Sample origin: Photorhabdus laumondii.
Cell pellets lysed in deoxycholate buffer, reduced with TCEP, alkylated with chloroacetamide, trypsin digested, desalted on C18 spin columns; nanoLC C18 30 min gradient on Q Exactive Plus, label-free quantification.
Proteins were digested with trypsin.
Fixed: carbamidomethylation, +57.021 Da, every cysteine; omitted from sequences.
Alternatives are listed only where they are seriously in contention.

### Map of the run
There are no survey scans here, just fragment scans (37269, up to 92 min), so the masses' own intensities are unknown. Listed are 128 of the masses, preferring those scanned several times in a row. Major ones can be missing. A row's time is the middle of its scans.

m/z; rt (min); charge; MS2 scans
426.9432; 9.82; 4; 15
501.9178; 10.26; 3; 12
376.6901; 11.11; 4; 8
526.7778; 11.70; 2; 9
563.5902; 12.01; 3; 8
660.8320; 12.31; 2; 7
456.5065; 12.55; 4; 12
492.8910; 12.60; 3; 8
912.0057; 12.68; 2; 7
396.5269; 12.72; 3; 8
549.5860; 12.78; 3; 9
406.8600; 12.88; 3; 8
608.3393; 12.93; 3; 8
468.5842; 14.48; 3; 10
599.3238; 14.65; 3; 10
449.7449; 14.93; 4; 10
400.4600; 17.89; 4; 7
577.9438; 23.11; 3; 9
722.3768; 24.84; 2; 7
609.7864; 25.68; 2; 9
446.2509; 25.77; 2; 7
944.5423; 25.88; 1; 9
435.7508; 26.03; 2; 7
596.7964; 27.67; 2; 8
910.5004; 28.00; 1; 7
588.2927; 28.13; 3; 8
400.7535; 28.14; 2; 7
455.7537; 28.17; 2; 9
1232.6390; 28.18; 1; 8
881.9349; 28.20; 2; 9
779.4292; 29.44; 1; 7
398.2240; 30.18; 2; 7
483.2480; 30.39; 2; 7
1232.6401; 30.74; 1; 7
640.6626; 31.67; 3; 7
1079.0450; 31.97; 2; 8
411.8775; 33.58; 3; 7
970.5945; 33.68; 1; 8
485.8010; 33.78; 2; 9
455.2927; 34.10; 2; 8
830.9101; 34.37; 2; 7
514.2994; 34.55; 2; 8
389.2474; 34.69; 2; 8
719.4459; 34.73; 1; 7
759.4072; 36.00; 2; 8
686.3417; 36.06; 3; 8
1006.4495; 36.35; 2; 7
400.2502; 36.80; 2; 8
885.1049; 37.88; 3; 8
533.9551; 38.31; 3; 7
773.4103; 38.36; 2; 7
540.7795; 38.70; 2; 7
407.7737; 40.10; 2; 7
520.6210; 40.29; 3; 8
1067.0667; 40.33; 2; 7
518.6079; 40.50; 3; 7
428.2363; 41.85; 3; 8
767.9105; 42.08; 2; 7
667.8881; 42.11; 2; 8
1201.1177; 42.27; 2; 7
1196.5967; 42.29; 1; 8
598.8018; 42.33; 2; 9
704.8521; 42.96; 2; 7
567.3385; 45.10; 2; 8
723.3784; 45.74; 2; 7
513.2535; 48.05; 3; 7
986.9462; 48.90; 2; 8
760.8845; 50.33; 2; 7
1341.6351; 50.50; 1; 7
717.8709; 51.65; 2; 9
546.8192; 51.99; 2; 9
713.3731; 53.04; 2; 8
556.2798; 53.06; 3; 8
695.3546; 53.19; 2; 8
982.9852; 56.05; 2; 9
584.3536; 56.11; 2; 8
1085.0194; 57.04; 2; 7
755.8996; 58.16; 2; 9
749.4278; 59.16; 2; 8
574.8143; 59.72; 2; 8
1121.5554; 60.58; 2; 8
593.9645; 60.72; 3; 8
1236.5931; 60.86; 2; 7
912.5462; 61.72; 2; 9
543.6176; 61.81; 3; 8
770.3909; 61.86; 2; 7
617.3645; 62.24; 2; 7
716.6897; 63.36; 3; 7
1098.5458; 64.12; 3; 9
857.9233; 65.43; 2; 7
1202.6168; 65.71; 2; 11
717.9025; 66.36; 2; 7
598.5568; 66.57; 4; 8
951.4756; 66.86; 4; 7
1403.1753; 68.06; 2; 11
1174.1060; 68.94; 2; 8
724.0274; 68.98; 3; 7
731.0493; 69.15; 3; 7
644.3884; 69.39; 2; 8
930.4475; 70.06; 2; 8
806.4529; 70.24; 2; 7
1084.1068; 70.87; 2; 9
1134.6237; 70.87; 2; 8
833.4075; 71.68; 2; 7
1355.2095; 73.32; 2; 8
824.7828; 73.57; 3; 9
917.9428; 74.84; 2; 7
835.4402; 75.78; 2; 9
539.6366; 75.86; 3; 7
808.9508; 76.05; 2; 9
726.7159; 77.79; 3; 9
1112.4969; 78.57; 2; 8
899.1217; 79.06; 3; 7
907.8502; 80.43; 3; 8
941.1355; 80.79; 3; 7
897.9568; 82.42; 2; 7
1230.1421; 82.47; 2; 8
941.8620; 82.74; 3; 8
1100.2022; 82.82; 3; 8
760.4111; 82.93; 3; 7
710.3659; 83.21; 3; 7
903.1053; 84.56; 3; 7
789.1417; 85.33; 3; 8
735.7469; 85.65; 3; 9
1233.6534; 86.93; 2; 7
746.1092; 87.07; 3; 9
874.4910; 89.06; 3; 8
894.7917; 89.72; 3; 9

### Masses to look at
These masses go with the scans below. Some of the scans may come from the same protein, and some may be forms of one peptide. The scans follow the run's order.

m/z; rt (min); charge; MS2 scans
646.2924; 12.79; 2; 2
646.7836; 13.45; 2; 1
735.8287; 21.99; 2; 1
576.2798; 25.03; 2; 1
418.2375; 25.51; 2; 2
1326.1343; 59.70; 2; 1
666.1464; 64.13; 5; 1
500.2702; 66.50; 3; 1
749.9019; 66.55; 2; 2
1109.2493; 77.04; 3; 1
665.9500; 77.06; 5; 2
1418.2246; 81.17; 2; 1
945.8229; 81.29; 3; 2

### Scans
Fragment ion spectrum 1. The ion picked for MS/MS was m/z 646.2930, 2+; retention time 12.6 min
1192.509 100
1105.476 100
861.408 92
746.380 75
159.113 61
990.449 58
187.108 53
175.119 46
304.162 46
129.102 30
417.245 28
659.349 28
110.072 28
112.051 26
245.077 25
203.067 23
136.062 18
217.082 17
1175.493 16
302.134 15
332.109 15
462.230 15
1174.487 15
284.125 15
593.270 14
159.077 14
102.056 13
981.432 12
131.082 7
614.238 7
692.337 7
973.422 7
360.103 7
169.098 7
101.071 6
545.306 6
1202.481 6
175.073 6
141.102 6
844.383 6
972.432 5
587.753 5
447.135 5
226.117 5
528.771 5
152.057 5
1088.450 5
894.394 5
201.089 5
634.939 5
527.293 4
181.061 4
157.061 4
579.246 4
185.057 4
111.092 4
Proposed sequence: VSDEDSNQIER [secure, 99%]
Peaks accounted for: y1 at 175.119, y2 at 304.162, y3 at 417.245, y4 at 545.306, y5 at 659.349, y6 at 746.380, y7 at 861.408, y8 at 990.449, y9 at 1105.476, y10 at 1192.509, b2 at 187.108, b3 at 302.134, y4-18 at 527.293, y7-17 at 844.383, y8-18 at 972.432, y8-17 at 973.422, y9-17 at 1088.450, y10-17 at 1175.493, y10-18(2+) at 587.753, b2-18 at 169.098, b3-18 at 284.125, a2 at 159.113, int SD-28 at 175.073, int SD-18 at 185.057, int SD at 203.067, int DE-28 at 217.082, int DE at 245.077, int SDE at 332.109, int DED at 360.103, int SDED at 447.135, Q immonium at 101.071, E immonium at 102.056

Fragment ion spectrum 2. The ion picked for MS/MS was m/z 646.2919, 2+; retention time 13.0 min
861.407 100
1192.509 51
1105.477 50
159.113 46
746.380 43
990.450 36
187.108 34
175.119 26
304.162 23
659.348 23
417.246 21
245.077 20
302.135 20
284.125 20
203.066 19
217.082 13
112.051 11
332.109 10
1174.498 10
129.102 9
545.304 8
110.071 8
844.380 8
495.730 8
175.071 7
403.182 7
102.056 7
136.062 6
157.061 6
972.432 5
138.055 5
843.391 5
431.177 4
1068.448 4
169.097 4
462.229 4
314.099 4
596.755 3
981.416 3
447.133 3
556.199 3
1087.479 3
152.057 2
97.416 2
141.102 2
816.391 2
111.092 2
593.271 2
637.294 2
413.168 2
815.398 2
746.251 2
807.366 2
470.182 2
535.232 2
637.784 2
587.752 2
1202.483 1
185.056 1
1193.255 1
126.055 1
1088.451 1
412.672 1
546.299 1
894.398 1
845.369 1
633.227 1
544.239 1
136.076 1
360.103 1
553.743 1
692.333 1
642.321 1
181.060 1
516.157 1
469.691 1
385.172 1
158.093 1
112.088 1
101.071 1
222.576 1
Same precursor as scan 1 and at about the same time. Recurring here: scan 1's y3, y4, y5, y6, y7, y8, y9 and y10.
Proposed sequence: VSDEDSNQIER [secure, 99%]
Peaks accounted for: y1 at 175.119, y2 at 304.162, y3 at 417.246, y4 at 545.304, y5 at 659.348, y6 at 746.380, y7 at 861.407, y8 at 990.450, y8(2+) at 495.730, y9 at 1105.477, y10 at 1192.509, y10(2+) at 596.755, b2 at 187.108, b3 at 302.135, b4 at 431.177, y1-17 at 158.093, y5-17 at 642.321, y7-18 at 843.391, y7-17 at 844.380, y8-18 at 972.432, y9-17 at 1088.451, y9-18(2+) at 544.239, y10-18 at 1174.498, y10-18(2+) at 587.752, b2-18 at 169.097, b3-18 at 284.125, b4-18 at 413.168, a2 at 159.113, a4 at 403.182, precursor-17(2+) at 637.784, int SD-28 at 175.071, int SD-18 at 185.056, int SD at 203.066, int DE-28 at 217.082, int DE at 245.077, int SDE-18 at 314.099, int SDE at 332.109, int DED at 360.103, int SDED at 447.133, Q immonium at 101.071, E immonium at 102.056, R-17 immonium at 112.088, y4 13C at 546.299, y7-17 13C at 845.369

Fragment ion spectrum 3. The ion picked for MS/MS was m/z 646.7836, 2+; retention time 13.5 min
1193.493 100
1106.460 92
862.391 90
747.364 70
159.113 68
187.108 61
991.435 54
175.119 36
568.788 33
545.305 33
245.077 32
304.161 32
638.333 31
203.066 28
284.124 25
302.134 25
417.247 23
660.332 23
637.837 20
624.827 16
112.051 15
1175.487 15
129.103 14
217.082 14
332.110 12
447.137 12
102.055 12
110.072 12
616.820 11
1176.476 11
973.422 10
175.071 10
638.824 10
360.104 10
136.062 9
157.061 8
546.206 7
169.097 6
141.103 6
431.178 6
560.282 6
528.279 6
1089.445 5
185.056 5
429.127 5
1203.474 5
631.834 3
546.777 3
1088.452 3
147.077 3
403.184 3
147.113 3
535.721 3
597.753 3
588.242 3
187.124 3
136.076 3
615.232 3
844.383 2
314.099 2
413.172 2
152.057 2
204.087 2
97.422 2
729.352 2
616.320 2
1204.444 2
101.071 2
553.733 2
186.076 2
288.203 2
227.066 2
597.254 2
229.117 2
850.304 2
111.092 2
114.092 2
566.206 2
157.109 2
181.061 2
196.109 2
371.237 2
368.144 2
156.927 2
Relative to scan 1, the neutral mass is about 0.98 Da heavier. Recurring here: that scan's b2, b3, y1, y2, y3 and y4. Shifted by that mass: that scan's y5 to 660.332, y6 to 747.364, y7 to 862.391, y8 to 991.435, y9 to 1106.460.
Proposed sequence: VSDEDSN(+0.98)QIER [secure, 99%]
Peaks accounted for: y1 at 175.119, y2 at 304.161, y3 at 417.247, y4 at 545.305, y5 at 660.332, y6 at 747.364, y7 at 862.391, y8 at 991.435, y9 at 1106.460, y9(2+) at 553.733, y10 at 1193.493, y10(2+) at 597.254, b2 at 187.108, b3 at 302.134, b4 at 431.178, b5 at 546.206, y1-18 at 157.109, y4-17 at 528.279, y6-18 at 729.352, y7-18 at 844.383, y8-18 at 973.422, y9-18 at 1088.452, y10-18 at 1175.487, y10-17 at 1176.476, y10-18(2+) at 588.242, b2-18 at 169.097, b3-18 at 284.124, b4-18 at 413.172, b6-18 at 615.232, a2 at 159.113, a4 at 403.184, int SD-28 at 175.071, int SD-18 at 185.056, int SD at 203.066, int DE-28 at 217.082, int DE-18 at 227.066, int DE at 245.077, int SDE-18 at 314.099, int SDE at 332.110, int DED at 360.104, int SDED at 447.137, Q immonium at 101.071, E immonium at 102.055, y10(2+) 13C at 597.753

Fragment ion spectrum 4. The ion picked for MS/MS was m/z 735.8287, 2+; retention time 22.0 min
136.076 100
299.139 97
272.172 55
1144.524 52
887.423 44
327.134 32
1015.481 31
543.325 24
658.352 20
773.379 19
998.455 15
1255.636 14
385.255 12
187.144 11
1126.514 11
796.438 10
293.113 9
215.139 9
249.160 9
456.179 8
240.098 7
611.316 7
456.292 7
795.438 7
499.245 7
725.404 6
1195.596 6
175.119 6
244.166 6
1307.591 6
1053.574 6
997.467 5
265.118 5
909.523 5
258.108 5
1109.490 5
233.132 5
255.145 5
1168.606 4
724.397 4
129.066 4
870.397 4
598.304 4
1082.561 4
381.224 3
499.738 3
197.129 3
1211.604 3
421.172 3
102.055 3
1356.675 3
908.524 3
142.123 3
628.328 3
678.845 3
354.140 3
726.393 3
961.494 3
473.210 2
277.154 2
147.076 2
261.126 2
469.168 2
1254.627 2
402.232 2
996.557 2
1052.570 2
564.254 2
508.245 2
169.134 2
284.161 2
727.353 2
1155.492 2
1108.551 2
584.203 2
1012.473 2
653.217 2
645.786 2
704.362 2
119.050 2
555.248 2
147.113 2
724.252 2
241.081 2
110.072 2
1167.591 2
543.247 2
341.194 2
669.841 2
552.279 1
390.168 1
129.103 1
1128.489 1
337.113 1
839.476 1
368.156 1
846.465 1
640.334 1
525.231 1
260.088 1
Proposed sequence: YYEQNDDSALPR [secure, 99%]
Peaks accounted for: y1 at 175.119, y2 at 272.172, y3 at 385.255, y4 at 456.292, y5 at 543.325, y6 at 658.352, y7 at 773.379, y8 at 887.423, y9 at 1015.481, y9(2+) at 508.245, y10 at 1144.524, y11 at 1307.591, b2 at 327.134, b3 at 456.179, y2-17 at 255.145, y8-17 at 870.397, y9-18 at 997.467, y9-17 at 998.455, y10-18 at 1126.514, y10-17(2+) at 564.254, y11-17(2+) at 645.786, a2 at 299.139, int EQ-18 at 240.098, int EQ at 258.108, int YE-28 at 265.118, int YE at 293.113, int YEQ at 421.172, E immonium at 102.055, Y immonium at 136.076

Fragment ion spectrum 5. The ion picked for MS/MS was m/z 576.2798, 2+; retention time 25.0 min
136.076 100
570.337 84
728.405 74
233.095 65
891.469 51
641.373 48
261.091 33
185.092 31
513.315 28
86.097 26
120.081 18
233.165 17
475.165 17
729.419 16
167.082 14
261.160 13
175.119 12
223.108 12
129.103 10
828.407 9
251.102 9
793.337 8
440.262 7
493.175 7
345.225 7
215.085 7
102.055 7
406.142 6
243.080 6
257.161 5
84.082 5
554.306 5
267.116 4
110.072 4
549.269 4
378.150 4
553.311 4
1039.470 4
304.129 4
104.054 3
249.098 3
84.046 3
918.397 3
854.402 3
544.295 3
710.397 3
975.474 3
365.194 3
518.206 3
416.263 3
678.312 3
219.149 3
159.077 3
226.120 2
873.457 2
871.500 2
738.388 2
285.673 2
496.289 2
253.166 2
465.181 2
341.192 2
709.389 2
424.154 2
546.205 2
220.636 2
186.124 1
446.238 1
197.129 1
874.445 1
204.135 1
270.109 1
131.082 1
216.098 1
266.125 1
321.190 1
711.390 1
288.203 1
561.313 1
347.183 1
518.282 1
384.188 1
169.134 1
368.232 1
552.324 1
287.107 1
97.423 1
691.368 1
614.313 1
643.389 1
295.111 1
Proposed sequence: EMYSAGPAGIR [secure, 99%]
Peaks accounted for: y1 at 175.119, y2 at 288.203, y3 at 345.225, y4 at 416.263, y5 at 513.315, y5(2+) at 257.161, y6 at 570.337, y6(2+) at 285.673, y7 at 641.373, y7(2+) at 321.190, y8 at 728.405, y9 at 891.469, y9(2+) at 446.238, b2 at 261.091, b3 at 424.154, y5-17 at 496.289, y6-17 at 553.311, y8-18 at 710.397, y9-18 at 873.457, y9-17 at 874.445, b2-18 at 243.080, b3-18 at 406.142, b4-18 at 493.175, a1 at 102.055, a2 at 233.095, int SA-28 at 131.082, int SA at 159.077, int SAG at 216.098, int YS-28 at 223.108, int AGP at 226.120, int YS at 251.102, int MY-28 at 267.116, int MY at 295.111, E-18 immonium at 84.046, L/I immonium at 86.097, M immonium at 104.054, Y immonium at 136.076, y8-18 13C at 711.390, y8 13C at 729.419

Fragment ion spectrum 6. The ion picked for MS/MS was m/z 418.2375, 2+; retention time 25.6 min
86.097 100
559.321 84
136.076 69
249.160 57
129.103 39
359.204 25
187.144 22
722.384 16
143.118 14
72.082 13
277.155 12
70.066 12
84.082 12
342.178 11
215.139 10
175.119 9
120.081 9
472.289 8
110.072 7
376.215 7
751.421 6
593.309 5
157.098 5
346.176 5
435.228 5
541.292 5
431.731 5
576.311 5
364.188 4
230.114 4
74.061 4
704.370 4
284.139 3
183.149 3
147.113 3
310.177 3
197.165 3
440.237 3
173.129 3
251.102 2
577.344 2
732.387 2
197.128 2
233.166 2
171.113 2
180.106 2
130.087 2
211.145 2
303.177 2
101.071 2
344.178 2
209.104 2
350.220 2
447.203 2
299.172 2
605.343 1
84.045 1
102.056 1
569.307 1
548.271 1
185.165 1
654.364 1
Proposed sequence: LYSLPSR [secure, 99%]
Peaks accounted for: y1 at 175.119, y3 at 359.204, y4 at 472.289, y5 at 559.321, y6 at 722.384, b2 at 277.155, b3 at 364.188, y3-17 at 342.178, y6-18 at 704.370, b3-18 at 346.176, a2 at 249.160, int LP-28 at 183.149, int LP at 211.145, int YS at 251.102, P immonium at 70.066, L/I immonium at 86.097, Y immonium at 136.076

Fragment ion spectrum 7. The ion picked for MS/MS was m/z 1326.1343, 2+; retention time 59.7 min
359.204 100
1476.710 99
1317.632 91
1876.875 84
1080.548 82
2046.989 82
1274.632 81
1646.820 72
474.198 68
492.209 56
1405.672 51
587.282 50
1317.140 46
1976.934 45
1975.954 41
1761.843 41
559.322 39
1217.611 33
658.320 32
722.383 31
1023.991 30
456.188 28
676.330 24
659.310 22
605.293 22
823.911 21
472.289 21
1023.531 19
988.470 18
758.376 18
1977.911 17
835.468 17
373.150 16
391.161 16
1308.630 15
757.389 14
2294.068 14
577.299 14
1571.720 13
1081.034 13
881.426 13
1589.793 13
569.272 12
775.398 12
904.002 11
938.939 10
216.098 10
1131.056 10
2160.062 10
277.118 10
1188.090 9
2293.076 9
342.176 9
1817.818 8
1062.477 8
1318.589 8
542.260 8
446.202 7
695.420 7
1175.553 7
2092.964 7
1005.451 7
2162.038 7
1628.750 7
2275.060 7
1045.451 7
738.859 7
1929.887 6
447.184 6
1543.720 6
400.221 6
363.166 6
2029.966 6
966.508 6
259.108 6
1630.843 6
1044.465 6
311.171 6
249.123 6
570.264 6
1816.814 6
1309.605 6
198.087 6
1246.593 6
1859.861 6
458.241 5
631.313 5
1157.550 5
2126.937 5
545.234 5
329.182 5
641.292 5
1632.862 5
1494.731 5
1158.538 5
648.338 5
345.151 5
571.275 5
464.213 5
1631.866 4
Compared with scan 6, the neutral mass is about 1815.79 Da heavier. The peaks in common include scan 6's y3, y4, y5 and y6. Moved by the same mass: scan 6's b2 to 2092.964 (b20 here).
Proposed sequence: EFNTIAVDDGIAMGHGGMLYSLPSR [secure, 99%]
Peaks accounted for: y3 at 359.204, y4 at 472.289, y5 at 559.322, y6 at 722.383, y7 at 835.468, y8 at 966.508, y9 at 1023.531, y10 at 1080.548, y11 at 1217.611, y12 at 1274.632, y13 at 1405.672, y14 at 1476.710, y14(2+) at 738.859, y15 at 1589.793, y16 at 1646.820, y16(2+) at 823.911, y17 at 1761.843, y17(2+) at 881.426, y18 at 1876.875, y18(2+) at 938.939, y19 at 1975.954, y19(2+) at 988.470, y20 at 2046.989, y20(2+) at 1023.991, y21 at 2160.062, y22(2+) at 1131.056, b2 at 277.118, b3 at 391.161, b4 at 492.209, b5 at 605.293, b6 at 676.330, b7 at 775.398, b9 at 1005.451, b10 at 1062.477, b11 at 1175.553, b12 at 1246.593, b15 at 1571.720, b16 at 1628.750, b18 at 1816.814, b19 at 1929.887, b20 at 2092.964, b22 at 2293.076, y3-17 at 342.176, y20-17 at 2029.966, b2-18 at 259.108, b3-18 at 373.150, b4-18 at 474.198, b5-18 at 587.282, b6-18 at 658.320, b6-17 at 659.310, b7-18 at 757.389, b7-17 at 758.376, b10-18 at 1044.465, b10-17 at 1045.451, b11-18 at 1157.550, b11-17 at 1158.538, b22-18 at 2275.060, a2 at 249.123, a3 at 363.166, a4 at 464.213, a5 at 577.299, a6 at 648.338, a15 at 1543.720, precursor-18(2+) at 1317.140, precursor-17(2+) at 1317.632, int NT-18 at 198.087, int NT at 216.098, int NTI-18 at 311.171, int NTI at 329.182, int NTIA at 400.221, b18 13C at 1817.818, y19 13C at 1976.934, y19 13C2 at 1977.911, b22 13C at 2294.068

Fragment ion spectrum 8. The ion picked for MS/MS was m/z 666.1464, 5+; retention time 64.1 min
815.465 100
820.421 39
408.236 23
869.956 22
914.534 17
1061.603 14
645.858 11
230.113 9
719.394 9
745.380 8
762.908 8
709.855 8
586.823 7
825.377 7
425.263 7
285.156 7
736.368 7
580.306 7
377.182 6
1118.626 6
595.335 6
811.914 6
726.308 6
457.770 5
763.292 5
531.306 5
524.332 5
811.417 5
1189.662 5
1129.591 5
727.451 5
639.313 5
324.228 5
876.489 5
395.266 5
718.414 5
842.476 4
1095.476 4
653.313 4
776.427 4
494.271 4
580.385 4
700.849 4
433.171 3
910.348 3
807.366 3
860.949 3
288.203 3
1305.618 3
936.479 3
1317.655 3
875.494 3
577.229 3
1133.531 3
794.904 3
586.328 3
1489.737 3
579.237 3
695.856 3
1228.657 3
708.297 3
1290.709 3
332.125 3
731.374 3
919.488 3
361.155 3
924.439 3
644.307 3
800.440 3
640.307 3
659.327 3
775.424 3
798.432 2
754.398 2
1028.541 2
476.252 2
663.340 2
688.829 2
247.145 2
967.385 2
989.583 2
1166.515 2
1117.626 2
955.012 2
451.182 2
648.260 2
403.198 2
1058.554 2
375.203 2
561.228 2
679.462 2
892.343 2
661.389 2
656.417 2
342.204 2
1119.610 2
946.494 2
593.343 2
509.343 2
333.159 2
Proposed sequence: ATGMTDADFGKPIIAVVN(+0.98)SFTQFVPGHVHLR [secure, 99%]
Peaks accounted for: y2 at 288.203, y3 at 425.263, y4 at 524.332, y5 at 661.389, y6 at 718.414, y7 at 815.465, y7(2+) at 408.236, y8 at 914.534, y8(2+) at 457.770, y9 at 1061.603, y9(2+) at 531.306, y10 at 1189.662, y10(2+) at 595.335, y11 at 1290.709, y11(2+) at 645.858, y12(2+) at 719.394, y13(2+) at 762.908, y14(2+) at 820.421, y15(2+) at 869.956, y15(3+) at 580.306, y16(2+) at 919.488, y17(2+) at 955.012, b3 at 230.113, b4 at 361.155, b6 at 577.229, b7 at 648.260, b8 at 763.292, b10 at 967.385, b11 at 1095.476, b13 at 1305.618, b13(2+) at 653.313, b14(2+) at 709.855, b15 at 1489.737, b15(2+) at 745.380, b16(2+) at 794.904, y7-17 at 798.432, y10-17(2+) at 586.823, y13-17(2+) at 754.398, y14-18(2+) at 811.417, y14-17(2+) at 811.914, y15-18(2+) at 860.949, y17-17(2+) at 946.494, b9-18 at 892.343, b13-18(2+) at 644.307, b14-18(2+) at 700.849, b15-18(2+) at 736.368, a4 at 333.159, int FV at 247.145, int PII at 324.228, int QFV at 375.203, int FTQ at 377.182, int PIIA at 395.266, int N(+0.98)SFT at 451.182, int TQFV at 476.252

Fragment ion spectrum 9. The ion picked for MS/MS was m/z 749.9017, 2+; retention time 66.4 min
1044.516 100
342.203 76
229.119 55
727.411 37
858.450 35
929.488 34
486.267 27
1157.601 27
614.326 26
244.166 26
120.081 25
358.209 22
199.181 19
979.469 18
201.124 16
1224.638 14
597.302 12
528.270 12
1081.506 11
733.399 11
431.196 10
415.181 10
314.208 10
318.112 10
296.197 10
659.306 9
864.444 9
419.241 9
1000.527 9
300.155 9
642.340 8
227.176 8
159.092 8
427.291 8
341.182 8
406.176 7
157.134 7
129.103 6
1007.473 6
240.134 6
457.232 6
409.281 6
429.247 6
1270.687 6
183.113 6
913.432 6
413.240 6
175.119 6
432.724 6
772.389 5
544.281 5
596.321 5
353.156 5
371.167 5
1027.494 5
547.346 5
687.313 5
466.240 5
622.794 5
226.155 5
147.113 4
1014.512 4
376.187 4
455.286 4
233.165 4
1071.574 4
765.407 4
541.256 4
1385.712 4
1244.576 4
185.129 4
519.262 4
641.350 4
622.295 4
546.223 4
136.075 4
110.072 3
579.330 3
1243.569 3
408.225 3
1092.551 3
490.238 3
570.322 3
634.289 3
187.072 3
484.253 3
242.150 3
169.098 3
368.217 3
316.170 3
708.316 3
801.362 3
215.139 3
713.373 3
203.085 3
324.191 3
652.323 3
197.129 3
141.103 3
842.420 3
Proposed sequence: LDLIDAMIQGANPK [secure, 99%]
Peaks accounted for: y1 at 147.113, y2 at 244.166, y3 at 358.209, y4 at 429.247, y5 at 486.267, y6 at 614.326, y7 at 727.411, y8 at 858.450, y9 at 929.488, y10 at 1044.516, y11 at 1157.601, y12 at 1270.687, y13 at 1385.712, b2 at 229.119, b3 at 342.203, b4 at 455.286, b6 at 641.350, b7 at 772.389, y1-18 at 129.103, y2-18 at 226.155, y3-17 at 341.182, y6-17 at 597.302, y10-17 at 1027.494, b3-18 at 324.191, a2 at 201.124, a3 at 314.208, a4 at 427.291, int DA at 187.072, int LI-28 at 199.181, int AM at 203.085, int LI at 227.176, int IQ at 242.150, int IDA at 300.155, int AMI at 316.170, int DAM at 318.112, int QGAN at 371.167, int LIDA at 413.240, int IDAM at 431.196, int DLID at 457.232

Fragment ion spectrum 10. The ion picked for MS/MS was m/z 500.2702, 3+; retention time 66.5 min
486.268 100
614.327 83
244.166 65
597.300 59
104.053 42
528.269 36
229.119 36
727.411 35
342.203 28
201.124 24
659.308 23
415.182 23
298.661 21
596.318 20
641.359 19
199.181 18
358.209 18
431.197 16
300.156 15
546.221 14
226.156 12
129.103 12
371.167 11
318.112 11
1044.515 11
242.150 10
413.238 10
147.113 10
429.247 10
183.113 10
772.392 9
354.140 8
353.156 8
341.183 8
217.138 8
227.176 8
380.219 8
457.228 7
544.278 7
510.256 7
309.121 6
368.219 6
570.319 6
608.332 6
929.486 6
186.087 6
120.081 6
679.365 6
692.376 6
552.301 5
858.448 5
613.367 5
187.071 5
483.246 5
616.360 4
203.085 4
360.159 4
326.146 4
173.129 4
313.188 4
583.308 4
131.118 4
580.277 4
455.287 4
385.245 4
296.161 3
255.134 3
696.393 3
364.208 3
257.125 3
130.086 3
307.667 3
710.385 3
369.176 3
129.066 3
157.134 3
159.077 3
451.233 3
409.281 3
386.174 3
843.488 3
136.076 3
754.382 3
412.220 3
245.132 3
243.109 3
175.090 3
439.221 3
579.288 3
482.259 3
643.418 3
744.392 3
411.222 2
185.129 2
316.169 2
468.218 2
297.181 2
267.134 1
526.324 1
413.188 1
The same neutral mass as scan 9, in a different charge state and at about the same time. Shared peaks include scan 9's y3, y4, y5, y6, y7, y8, y9 and y10.
Proposed sequence: LDLIDAMIQGANPK [secure, 99%]
Peaks accounted for: y1 at 147.113, y2 at 244.166, y3 at 358.209, y4 at 429.247, y5 at 486.268, y6 at 614.327, y6(2+) at 307.667, y7 at 727.411, y7(2+) at 364.208, y8 at 858.448, y9 at 929.486, y10 at 1044.515, b2 at 229.119, b3 at 342.203, b4 at 455.287, b5 at 570.319, b7 at 772.392, y1-18 at 129.103, y1-17 at 130.086, y2-18 at 226.156, y3-17 at 341.183, y4-17 at 412.220, y6-17 at 597.300, y7-17 at 710.385, b5-18 at 552.301, b7-18 at 754.382, a2 at 201.124, a7 at 744.392, int GA at 129.066, int DA-28 at 159.077, int AM-28 at 175.090, int QG at 186.087, int DA at 187.071, int LI-28 at 199.181, int AM at 203.085, int MI-28 at 217.138, int LI at 227.176, int IQ at 242.150, int GAN at 243.109, int MI at 245.132, int QGA at 257.125, int IDA at 300.156, int AMI at 316.169, int DAM at 318.112, int QGAN at 371.167, int LIDA at 413.238, int IDAM at 431.197, int DLID at 457.228, M immonium at 104.053

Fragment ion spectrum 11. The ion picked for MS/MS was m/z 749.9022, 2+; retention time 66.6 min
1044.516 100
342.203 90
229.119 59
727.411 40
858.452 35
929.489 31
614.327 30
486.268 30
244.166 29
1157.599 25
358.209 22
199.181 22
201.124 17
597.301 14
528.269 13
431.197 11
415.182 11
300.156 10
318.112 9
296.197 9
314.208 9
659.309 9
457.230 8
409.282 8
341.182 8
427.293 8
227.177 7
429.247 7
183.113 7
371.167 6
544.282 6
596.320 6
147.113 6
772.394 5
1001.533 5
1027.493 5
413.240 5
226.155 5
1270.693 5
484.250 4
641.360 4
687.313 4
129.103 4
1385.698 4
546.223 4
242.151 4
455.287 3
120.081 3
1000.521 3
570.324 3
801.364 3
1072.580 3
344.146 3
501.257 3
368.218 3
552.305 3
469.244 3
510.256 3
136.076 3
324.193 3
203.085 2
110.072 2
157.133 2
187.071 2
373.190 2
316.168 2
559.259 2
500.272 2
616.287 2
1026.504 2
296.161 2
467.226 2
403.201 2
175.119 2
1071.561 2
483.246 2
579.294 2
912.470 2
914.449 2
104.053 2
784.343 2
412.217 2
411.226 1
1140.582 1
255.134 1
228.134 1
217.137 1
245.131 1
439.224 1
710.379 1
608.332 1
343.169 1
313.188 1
Same precursor as scan 9 and at about the same time. Recurring here: that scan's y5, y6, y7, y8, y9, y10, y11 and y12.
Proposed sequence: LDLIDAMIQGANPK [secure, 99%]
Peaks accounted for: y1 at 147.113, y2 at 244.166, y3 at 358.209, y4 at 429.247, y5 at 486.268, y6 at 614.327, y7 at 727.411, y8 at 858.452, y9 at 929.489, y10 at 1044.516, y11 at 1157.599, y12 at 1270.693, b2 at 229.119, b3 at 342.203, b4 at 455.287, b7 at 772.394, y1-18 at 129.103, y2-18 at 226.155, y3-17 at 341.182, y4-17 at 412.217, y5-17 at 469.244, y6-17 at 597.301, y7-17 at 710.379, y9-17 at 912.470, y10-18 at 1026.504, y10-17 at 1027.493, y11-17 at 1140.582, b3-18 at 324.193, b5-18 at 552.305, a2 at 201.124, a3 at 314.208, a4 at 427.293, int DA at 187.071, int LI-28 at 199.181, int AM at 203.085, int MI-28 at 217.137, int LI at 227.177, int IQ at 242.151, int MI at 245.131, int IDA at 300.156, int AMI at 316.168, int DAM at 318.112, int QGAN at 371.167, int MIQ at 373.190, int LIDA at 413.240, int IDAM at 431.197, int DLID at 457.230, M immonium at 104.053

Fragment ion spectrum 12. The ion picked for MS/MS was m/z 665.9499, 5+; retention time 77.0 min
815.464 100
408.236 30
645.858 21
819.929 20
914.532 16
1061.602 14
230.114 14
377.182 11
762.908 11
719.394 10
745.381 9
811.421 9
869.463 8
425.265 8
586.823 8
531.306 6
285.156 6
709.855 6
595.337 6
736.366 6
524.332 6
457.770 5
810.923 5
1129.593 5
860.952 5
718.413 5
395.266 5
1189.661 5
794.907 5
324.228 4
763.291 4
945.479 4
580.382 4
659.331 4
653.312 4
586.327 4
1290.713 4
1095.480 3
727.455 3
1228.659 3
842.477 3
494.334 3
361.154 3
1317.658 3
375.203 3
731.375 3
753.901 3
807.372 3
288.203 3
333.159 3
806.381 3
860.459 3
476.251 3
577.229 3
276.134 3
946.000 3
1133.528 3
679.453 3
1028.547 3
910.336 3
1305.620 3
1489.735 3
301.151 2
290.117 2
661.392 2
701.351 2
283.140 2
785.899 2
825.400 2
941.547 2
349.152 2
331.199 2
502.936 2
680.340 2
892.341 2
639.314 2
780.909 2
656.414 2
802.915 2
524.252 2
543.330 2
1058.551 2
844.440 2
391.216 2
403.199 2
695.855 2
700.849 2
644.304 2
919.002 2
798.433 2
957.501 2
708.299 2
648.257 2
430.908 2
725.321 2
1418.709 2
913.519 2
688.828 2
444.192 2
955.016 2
Against scan 8, this peptide measures about 0.98 Da lighter. Shared peaks include that scan's y9, y9(2+), y10, y10(2+), y11, y11(2+), y12(2+) and y13(2+). Shifted by that mass, divided by the ion's charge: scan 8's y14(2+) to 819.929, y15(2+) to 869.463, y16(2+) to 919.002.
Proposed sequence: ATGMTDADFGKPIIAVVNSFTQFVPGHVHLR [secure, 99%]
Peaks accounted for: y2 at 288.203, y3 at 425.265, y4 at 524.332, y5 at 661.392, y5(2+) at 331.199, y6 at 718.413, y7 at 815.464, y7(2+) at 408.236, y8 at 914.532, y8(2+) at 457.770, y9 at 1061.602, y9(2+) at 531.306, y10 at 1189.661, y10(2+) at 595.337, y11 at 1290.713, y11(2+) at 645.858, y11(3+) at 430.908, y12(2+) at 719.394, y13(2+) at 762.908, y14(2+) at 819.929, y15(2+) at 869.463, y16(2+) at 919.002, b3 at 230.114, b4 at 361.154, b6 at 577.229, b8 at 763.291, b11 at 1095.480, b13 at 1305.620, b13(2+) at 653.312, b14 at 1418.709, b14(2+) at 709.855, b15 at 1489.735, b15(2+) at 745.381, b16(2+) at 794.907, b17(2+) at 844.440, y7-17 at 798.433, y10-17(2+) at 586.823, y13-18(2+) at 753.901, y14-18(2+) at 810.923, y14-17(2+) at 811.421, y15-18(2+) at 860.459, y15-17(2+) at 860.952, y17-17(2+) at 946.000, b5-18 at 444.192, b13-18(2+) at 644.304, b14-18(2+) at 700.849, b15-18(2+) at 736.366, b16-18(2+) at 785.899, a4 at 333.159, int QF at 276.134, int VNS-18 at 283.140, int TGM at 290.117, int VNS at 301.151, int PII at 324.228, int NSF at 349.152, int QFV at 375.203, int FTQ at 377.182, int VPGH at 391.216, int PIIA at 395.266, int TQFV at 476.251, int PIIAV at 494.334, int FTQF at 524.252, b14-18(2+) 13C at 701.351

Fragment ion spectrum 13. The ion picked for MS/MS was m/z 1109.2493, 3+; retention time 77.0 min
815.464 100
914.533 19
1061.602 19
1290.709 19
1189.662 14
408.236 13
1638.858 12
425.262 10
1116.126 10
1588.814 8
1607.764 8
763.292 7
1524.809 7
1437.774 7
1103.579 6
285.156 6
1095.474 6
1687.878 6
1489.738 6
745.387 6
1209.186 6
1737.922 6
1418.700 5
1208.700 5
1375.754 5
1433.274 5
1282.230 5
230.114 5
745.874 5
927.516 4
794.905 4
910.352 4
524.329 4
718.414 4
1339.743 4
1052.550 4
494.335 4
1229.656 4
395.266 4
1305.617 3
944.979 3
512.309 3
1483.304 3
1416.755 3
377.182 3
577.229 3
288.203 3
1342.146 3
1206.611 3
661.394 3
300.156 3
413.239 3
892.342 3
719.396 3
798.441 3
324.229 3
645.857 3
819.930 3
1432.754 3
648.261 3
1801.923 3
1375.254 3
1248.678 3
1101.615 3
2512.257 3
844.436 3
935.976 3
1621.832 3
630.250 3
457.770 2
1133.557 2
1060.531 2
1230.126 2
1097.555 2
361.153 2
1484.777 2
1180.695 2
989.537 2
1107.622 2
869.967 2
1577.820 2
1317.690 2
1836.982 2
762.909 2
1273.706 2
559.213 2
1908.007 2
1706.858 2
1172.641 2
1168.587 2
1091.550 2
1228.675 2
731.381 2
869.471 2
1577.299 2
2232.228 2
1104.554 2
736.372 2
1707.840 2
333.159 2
The same neutral mass as scan 12, at another charge and at about the same time. The peaks in common include that scan's y9, y10, y11, y11(2+), y12(2+), y13(2+), y14(2+) and y15(2+).
Proposed sequence: ATGMTDADFGKPIIAVVNSFTQFVPGHVHLR [secure, 99%]
Peaks accounted for: y2 at 288.203, y3 at 425.262, y4 at 524.329, y5 at 661.394, y6 at 718.414, y7 at 815.464, y7(2+) at 408.236, y8 at 914.533, y8(2+) at 457.770, y9 at 1061.602, y10 at 1189.662, y11 at 1290.709, y11(2+) at 645.857, y12 at 1437.774, y12(2+) at 719.396, y13 at 1524.809, y13(2+) at 762.909, y14 at 1638.858, y14(2+) at 819.930, y15 at 1737.922, y15(2+) at 869.471, y16 at 1836.982, y17 at 1908.007, y20(2+) at 1116.126, y22(2+) at 1208.700, y23(2+) at 1282.230, y24(2+) at 1339.743, y25(2+) at 1375.254, y26(2+) at 1432.754, y27(2+) at 1483.304, y29(2+) at 1577.299, b3 at 230.114, b4 at 361.153, b6 at 577.229, b7 at 648.261, b8 at 763.292, b9 at 910.352, b11 at 1095.474, b13 at 1305.617, b14 at 1418.700, b15 at 1489.738, b16 at 1588.814, b16(2+) at 794.905, b17 at 1687.878, b17(2+) at 844.436, b18 at 1801.923, b19(2+) at 944.979, b23(2+) at 1206.611, y7-17 at 798.441, y10-17 at 1172.641, y14-17 at 1621.832, y20-17(2+) at 1107.622, b6-18 at 559.213, b7-18 at 630.250, b9-18 at 892.342, b15-18(2+) at 736.372, b19-18(2+) at 935.976, b21-17(2+) at 1060.531, a4 at 333.159, precursor-17(3+) at 1103.579, int PII at 324.229, int FTQ at 377.182, int PIIA at 395.266, int PIIAV at 494.335, y15(2+) 13C at 869.967, y22(2+) 13C at 1209.186, y25(2+) 13C at 1375.754, y26(2+) 13C at 1433.274, y29(2+) 13C at 1577.820

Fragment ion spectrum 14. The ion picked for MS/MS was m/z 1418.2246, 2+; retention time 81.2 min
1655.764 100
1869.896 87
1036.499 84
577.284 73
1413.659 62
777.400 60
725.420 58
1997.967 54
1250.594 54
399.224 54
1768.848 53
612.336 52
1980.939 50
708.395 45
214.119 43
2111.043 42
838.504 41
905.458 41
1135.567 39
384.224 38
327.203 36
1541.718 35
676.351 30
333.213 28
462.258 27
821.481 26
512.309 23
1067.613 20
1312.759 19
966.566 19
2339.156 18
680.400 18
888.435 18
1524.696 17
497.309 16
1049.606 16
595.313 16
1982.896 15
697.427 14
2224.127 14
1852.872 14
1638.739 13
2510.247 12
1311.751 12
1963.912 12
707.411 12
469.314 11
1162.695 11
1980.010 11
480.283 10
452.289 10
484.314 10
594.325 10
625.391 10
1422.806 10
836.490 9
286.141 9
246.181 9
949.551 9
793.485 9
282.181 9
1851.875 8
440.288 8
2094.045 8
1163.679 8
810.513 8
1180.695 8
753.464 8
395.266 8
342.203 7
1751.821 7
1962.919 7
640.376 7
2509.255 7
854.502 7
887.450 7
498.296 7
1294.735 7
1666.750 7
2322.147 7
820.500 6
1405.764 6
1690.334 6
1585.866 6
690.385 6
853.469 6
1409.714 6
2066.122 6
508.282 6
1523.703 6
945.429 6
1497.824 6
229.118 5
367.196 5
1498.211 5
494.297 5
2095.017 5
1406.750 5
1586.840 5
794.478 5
Proposed sequence: NVLGLDLLQTLNQYDVMQTVDESVK [secure, 99%]
Peaks accounted for: y2 at 246.181, y3 at 333.213, y4 at 462.258, y5 at 577.284, y6 at 676.351, y7 at 777.400, y8 at 905.458, y9 at 1036.499, y10 at 1135.567, y11 at 1250.594, y12 at 1413.659, y13 at 1541.718, y14 at 1655.764, y15 at 1768.848, y16 at 1869.896, y17 at 1997.967, y18 at 2111.043, y19 at 2224.127, y20 at 2339.156, y22 at 2509.255, b2 at 214.119, b3 at 327.203, b4 at 384.224, b5 at 497.309, b6 at 612.336, b7 at 725.420, b8 at 838.504, b9 at 966.566, b10 at 1067.613, b11 at 1180.695, b12 at 1294.735, b13 at 1422.806, b14 at 1585.866, y8-18 at 887.450, y8-17 at 888.435, y13-18 at 1523.703, y13-17 at 1524.696, y14-17 at 1638.739, y15-17 at 1751.821, y16-18 at 1851.875, y16-17 at 1852.872, y17-17 at 1980.939, b4-17 at 367.196, b5-17 at 480.283, b6-18 at 594.325, b6-17 at 595.313, b7-18 at 707.411, b7-17 at 708.395, b8-18 at 820.500, b8-17 at 821.481, b10-18 at 1049.606, b11-18 at 1162.695, b11-17 at 1163.679, b13-17 at 1405.764, a5 at 469.314, a7 at 697.427, a8 at 810.513, precursor-17(2+) at 1409.714, int LD at 229.118, int GLD at 286.141, int LDL at 342.203, int LGLD at 399.224, b13-17 13C at 1406.750, y22 13C at 2510.247

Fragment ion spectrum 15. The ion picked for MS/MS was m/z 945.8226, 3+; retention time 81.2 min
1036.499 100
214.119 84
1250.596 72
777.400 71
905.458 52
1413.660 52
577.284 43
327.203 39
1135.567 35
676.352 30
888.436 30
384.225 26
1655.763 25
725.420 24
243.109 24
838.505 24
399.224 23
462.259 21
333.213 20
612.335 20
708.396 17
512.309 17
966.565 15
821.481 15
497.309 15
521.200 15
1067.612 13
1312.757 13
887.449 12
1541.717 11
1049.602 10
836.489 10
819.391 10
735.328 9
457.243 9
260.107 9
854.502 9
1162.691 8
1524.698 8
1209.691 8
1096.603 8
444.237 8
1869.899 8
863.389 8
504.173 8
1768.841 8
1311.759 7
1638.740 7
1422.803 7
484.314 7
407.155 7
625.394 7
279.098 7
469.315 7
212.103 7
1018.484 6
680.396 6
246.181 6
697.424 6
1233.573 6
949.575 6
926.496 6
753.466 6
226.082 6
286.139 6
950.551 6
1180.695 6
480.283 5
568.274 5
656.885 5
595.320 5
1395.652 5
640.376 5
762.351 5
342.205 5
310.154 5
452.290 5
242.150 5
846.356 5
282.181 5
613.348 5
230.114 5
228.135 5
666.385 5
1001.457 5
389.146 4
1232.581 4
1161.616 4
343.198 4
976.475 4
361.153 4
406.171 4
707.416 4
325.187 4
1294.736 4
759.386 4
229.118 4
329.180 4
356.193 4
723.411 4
Same neutral mass as scan 14, in a different charge state and at about the same time. Shared peaks include scan 14's y9, y10, y11, y12, y13, y14, y15 and y16.
Proposed sequence: NVLGLDLLQTLNQYDVMQTVDESVK [secure, 99%]
Peaks accounted for: y2 at 246.181, y3 at 333.213, y4 at 462.259, y5 at 577.284, y6 at 676.352, y7 at 777.400, y8 at 905.458, y9 at 1036.499, y10 at 1135.567, y11 at 1250.596, y12 at 1413.660, y13 at 1541.717, y14 at 1655.763, y15 at 1768.841, y16 at 1869.899, b2 at 214.119, b3 at 327.203, b4 at 384.225, b5 at 497.309, b6 at 612.335, b7 at 725.420, b8 at 838.505, b9 at 966.565, b10 at 1067.612, b11 at 1180.695, b12 at 1294.736, b13 at 1422.803, y7-18 at 759.386, y8-18 at 887.449, y8-17 at 888.436, y9-18 at 1018.484, y11-18 at 1232.581, y11-17 at 1233.573, y12-18 at 1395.652, y13-17 at 1524.698, y13-18(2+) at 762.351, y14-17 at 1638.740, b5-17 at 480.283, b7-18 at 707.416, b7-17 at 708.396, b8-17 at 821.481, b10-18 at 1049.602, b11-18 at 1162.691, a5 at 469.315, a7 at 697.424, int QT-18 at 212.103, int LN at 228.135, int LD at 229.118, int QT at 230.114, int LQ at 242.150, int NQ at 243.109, int MQ at 260.107, int YD at 279.098, int GLD at 286.139, int LQT-18 at 325.187, int TLN at 329.180, int LDL at 342.205, int LQT at 343.198, int LNQ at 356.193, int MQT at 361.153, int LGLD at 399.224, int NQY at 406.171, int QYD at 407.155, int QTLN at 457.243, int NQYD at 521.200, b6 13C at 613.348

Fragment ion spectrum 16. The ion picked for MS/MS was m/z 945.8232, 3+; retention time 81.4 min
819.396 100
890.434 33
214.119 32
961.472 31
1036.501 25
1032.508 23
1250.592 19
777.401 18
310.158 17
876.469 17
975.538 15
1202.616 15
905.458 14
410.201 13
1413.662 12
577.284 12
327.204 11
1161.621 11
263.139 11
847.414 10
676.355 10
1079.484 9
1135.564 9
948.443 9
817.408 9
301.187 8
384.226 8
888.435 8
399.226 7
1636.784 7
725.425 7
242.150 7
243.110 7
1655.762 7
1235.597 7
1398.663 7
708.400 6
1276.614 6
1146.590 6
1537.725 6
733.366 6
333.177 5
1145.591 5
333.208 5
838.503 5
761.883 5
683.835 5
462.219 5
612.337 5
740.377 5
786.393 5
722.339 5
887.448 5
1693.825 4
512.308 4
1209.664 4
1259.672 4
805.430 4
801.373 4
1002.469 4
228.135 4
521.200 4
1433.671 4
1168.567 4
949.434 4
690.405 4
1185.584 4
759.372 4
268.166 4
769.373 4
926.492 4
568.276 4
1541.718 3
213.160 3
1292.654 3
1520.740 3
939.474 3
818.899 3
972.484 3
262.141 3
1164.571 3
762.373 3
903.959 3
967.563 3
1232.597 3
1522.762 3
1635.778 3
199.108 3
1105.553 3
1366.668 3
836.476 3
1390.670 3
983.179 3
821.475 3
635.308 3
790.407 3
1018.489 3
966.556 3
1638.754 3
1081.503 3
The same precursor as scan 15 and at about the same time. Recurring here: that scan's y7, y8, y9, y10, y11, y12, y13 and y14.
Proposed sequence: NVLGLDLLQTLNQYDVMQTVDESVK [secure, 99%]
Peaks accounted for: y3 at 333.208, y5 at 577.284, y6 at 676.355, y7 at 777.401, y8 at 905.458, y9 at 1036.501, y10 at 1135.564, y11 at 1250.592, y12 at 1413.662, y13 at 1541.718, y14 at 1655.762, b2 at 214.119, b3 at 327.204, b4 at 384.226, b6 at 612.337, b7 at 725.425, b8 at 838.503, b9 at 966.556, y8-18 at 887.448, y8-17 at 888.435, y9-18 at 1018.489, y11-18 at 1232.597, y14-17 at 1638.754, b7-17 at 708.400, b8-17 at 821.475, int VL at 213.160, int LN at 228.135, int LQ at 242.150, int NQ at 243.110, int LGLD at 399.226, int NQYD at 521.200, b9 13C at 967.563

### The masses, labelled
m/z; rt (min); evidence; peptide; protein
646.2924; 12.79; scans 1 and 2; VSDEDSNQIER; ilvD
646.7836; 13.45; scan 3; VSDEDSN(+0.98)QIER; ilvD
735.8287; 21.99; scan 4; YYEQNDDSALPR; ilvD
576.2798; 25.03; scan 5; EMYSAGPAGIR; ilvD
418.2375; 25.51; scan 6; LYSLPSR; ilvD (or a close relative)
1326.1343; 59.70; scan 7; EFNTIAVDDGIAMGHGGMLYSLPSR; ilvD
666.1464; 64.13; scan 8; ATGMTDADFGKPIIAVVN(+0.98)SFTQFVPGHVHLR; ilvD
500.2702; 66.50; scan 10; LDLIDAMIQGANPK; ilvD
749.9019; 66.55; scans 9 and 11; LDLIDAMIQGANPK; ilvD
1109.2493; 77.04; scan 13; ATGMTDADFGKPIIAVVNSFTQFVPGHVHLR; ilvD
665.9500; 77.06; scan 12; ATGMTDADFGKPIIAVVNSFTQFVPGHVHLR; ilvD
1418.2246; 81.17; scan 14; NVLGLDLLQTLNQYDVMQTVDESVK; ilvD
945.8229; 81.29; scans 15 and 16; NVLGLDLLQTLNQYDVMQTVDESVK; ilvD

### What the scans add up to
- Scans 1, 2, 3, 4, 5, 6, 7, 8, 9, 10, 11, 12, 13, 14, 15 and 16: 8 peptides of Dihydroxy-acid dehydratase (ilvD, Q7MYJ5). These scans cover residues 24-54, 73-97, 162-186, 246-257 and 351-386 of its 616 residues. 1 of the peptides could also come from a close relative.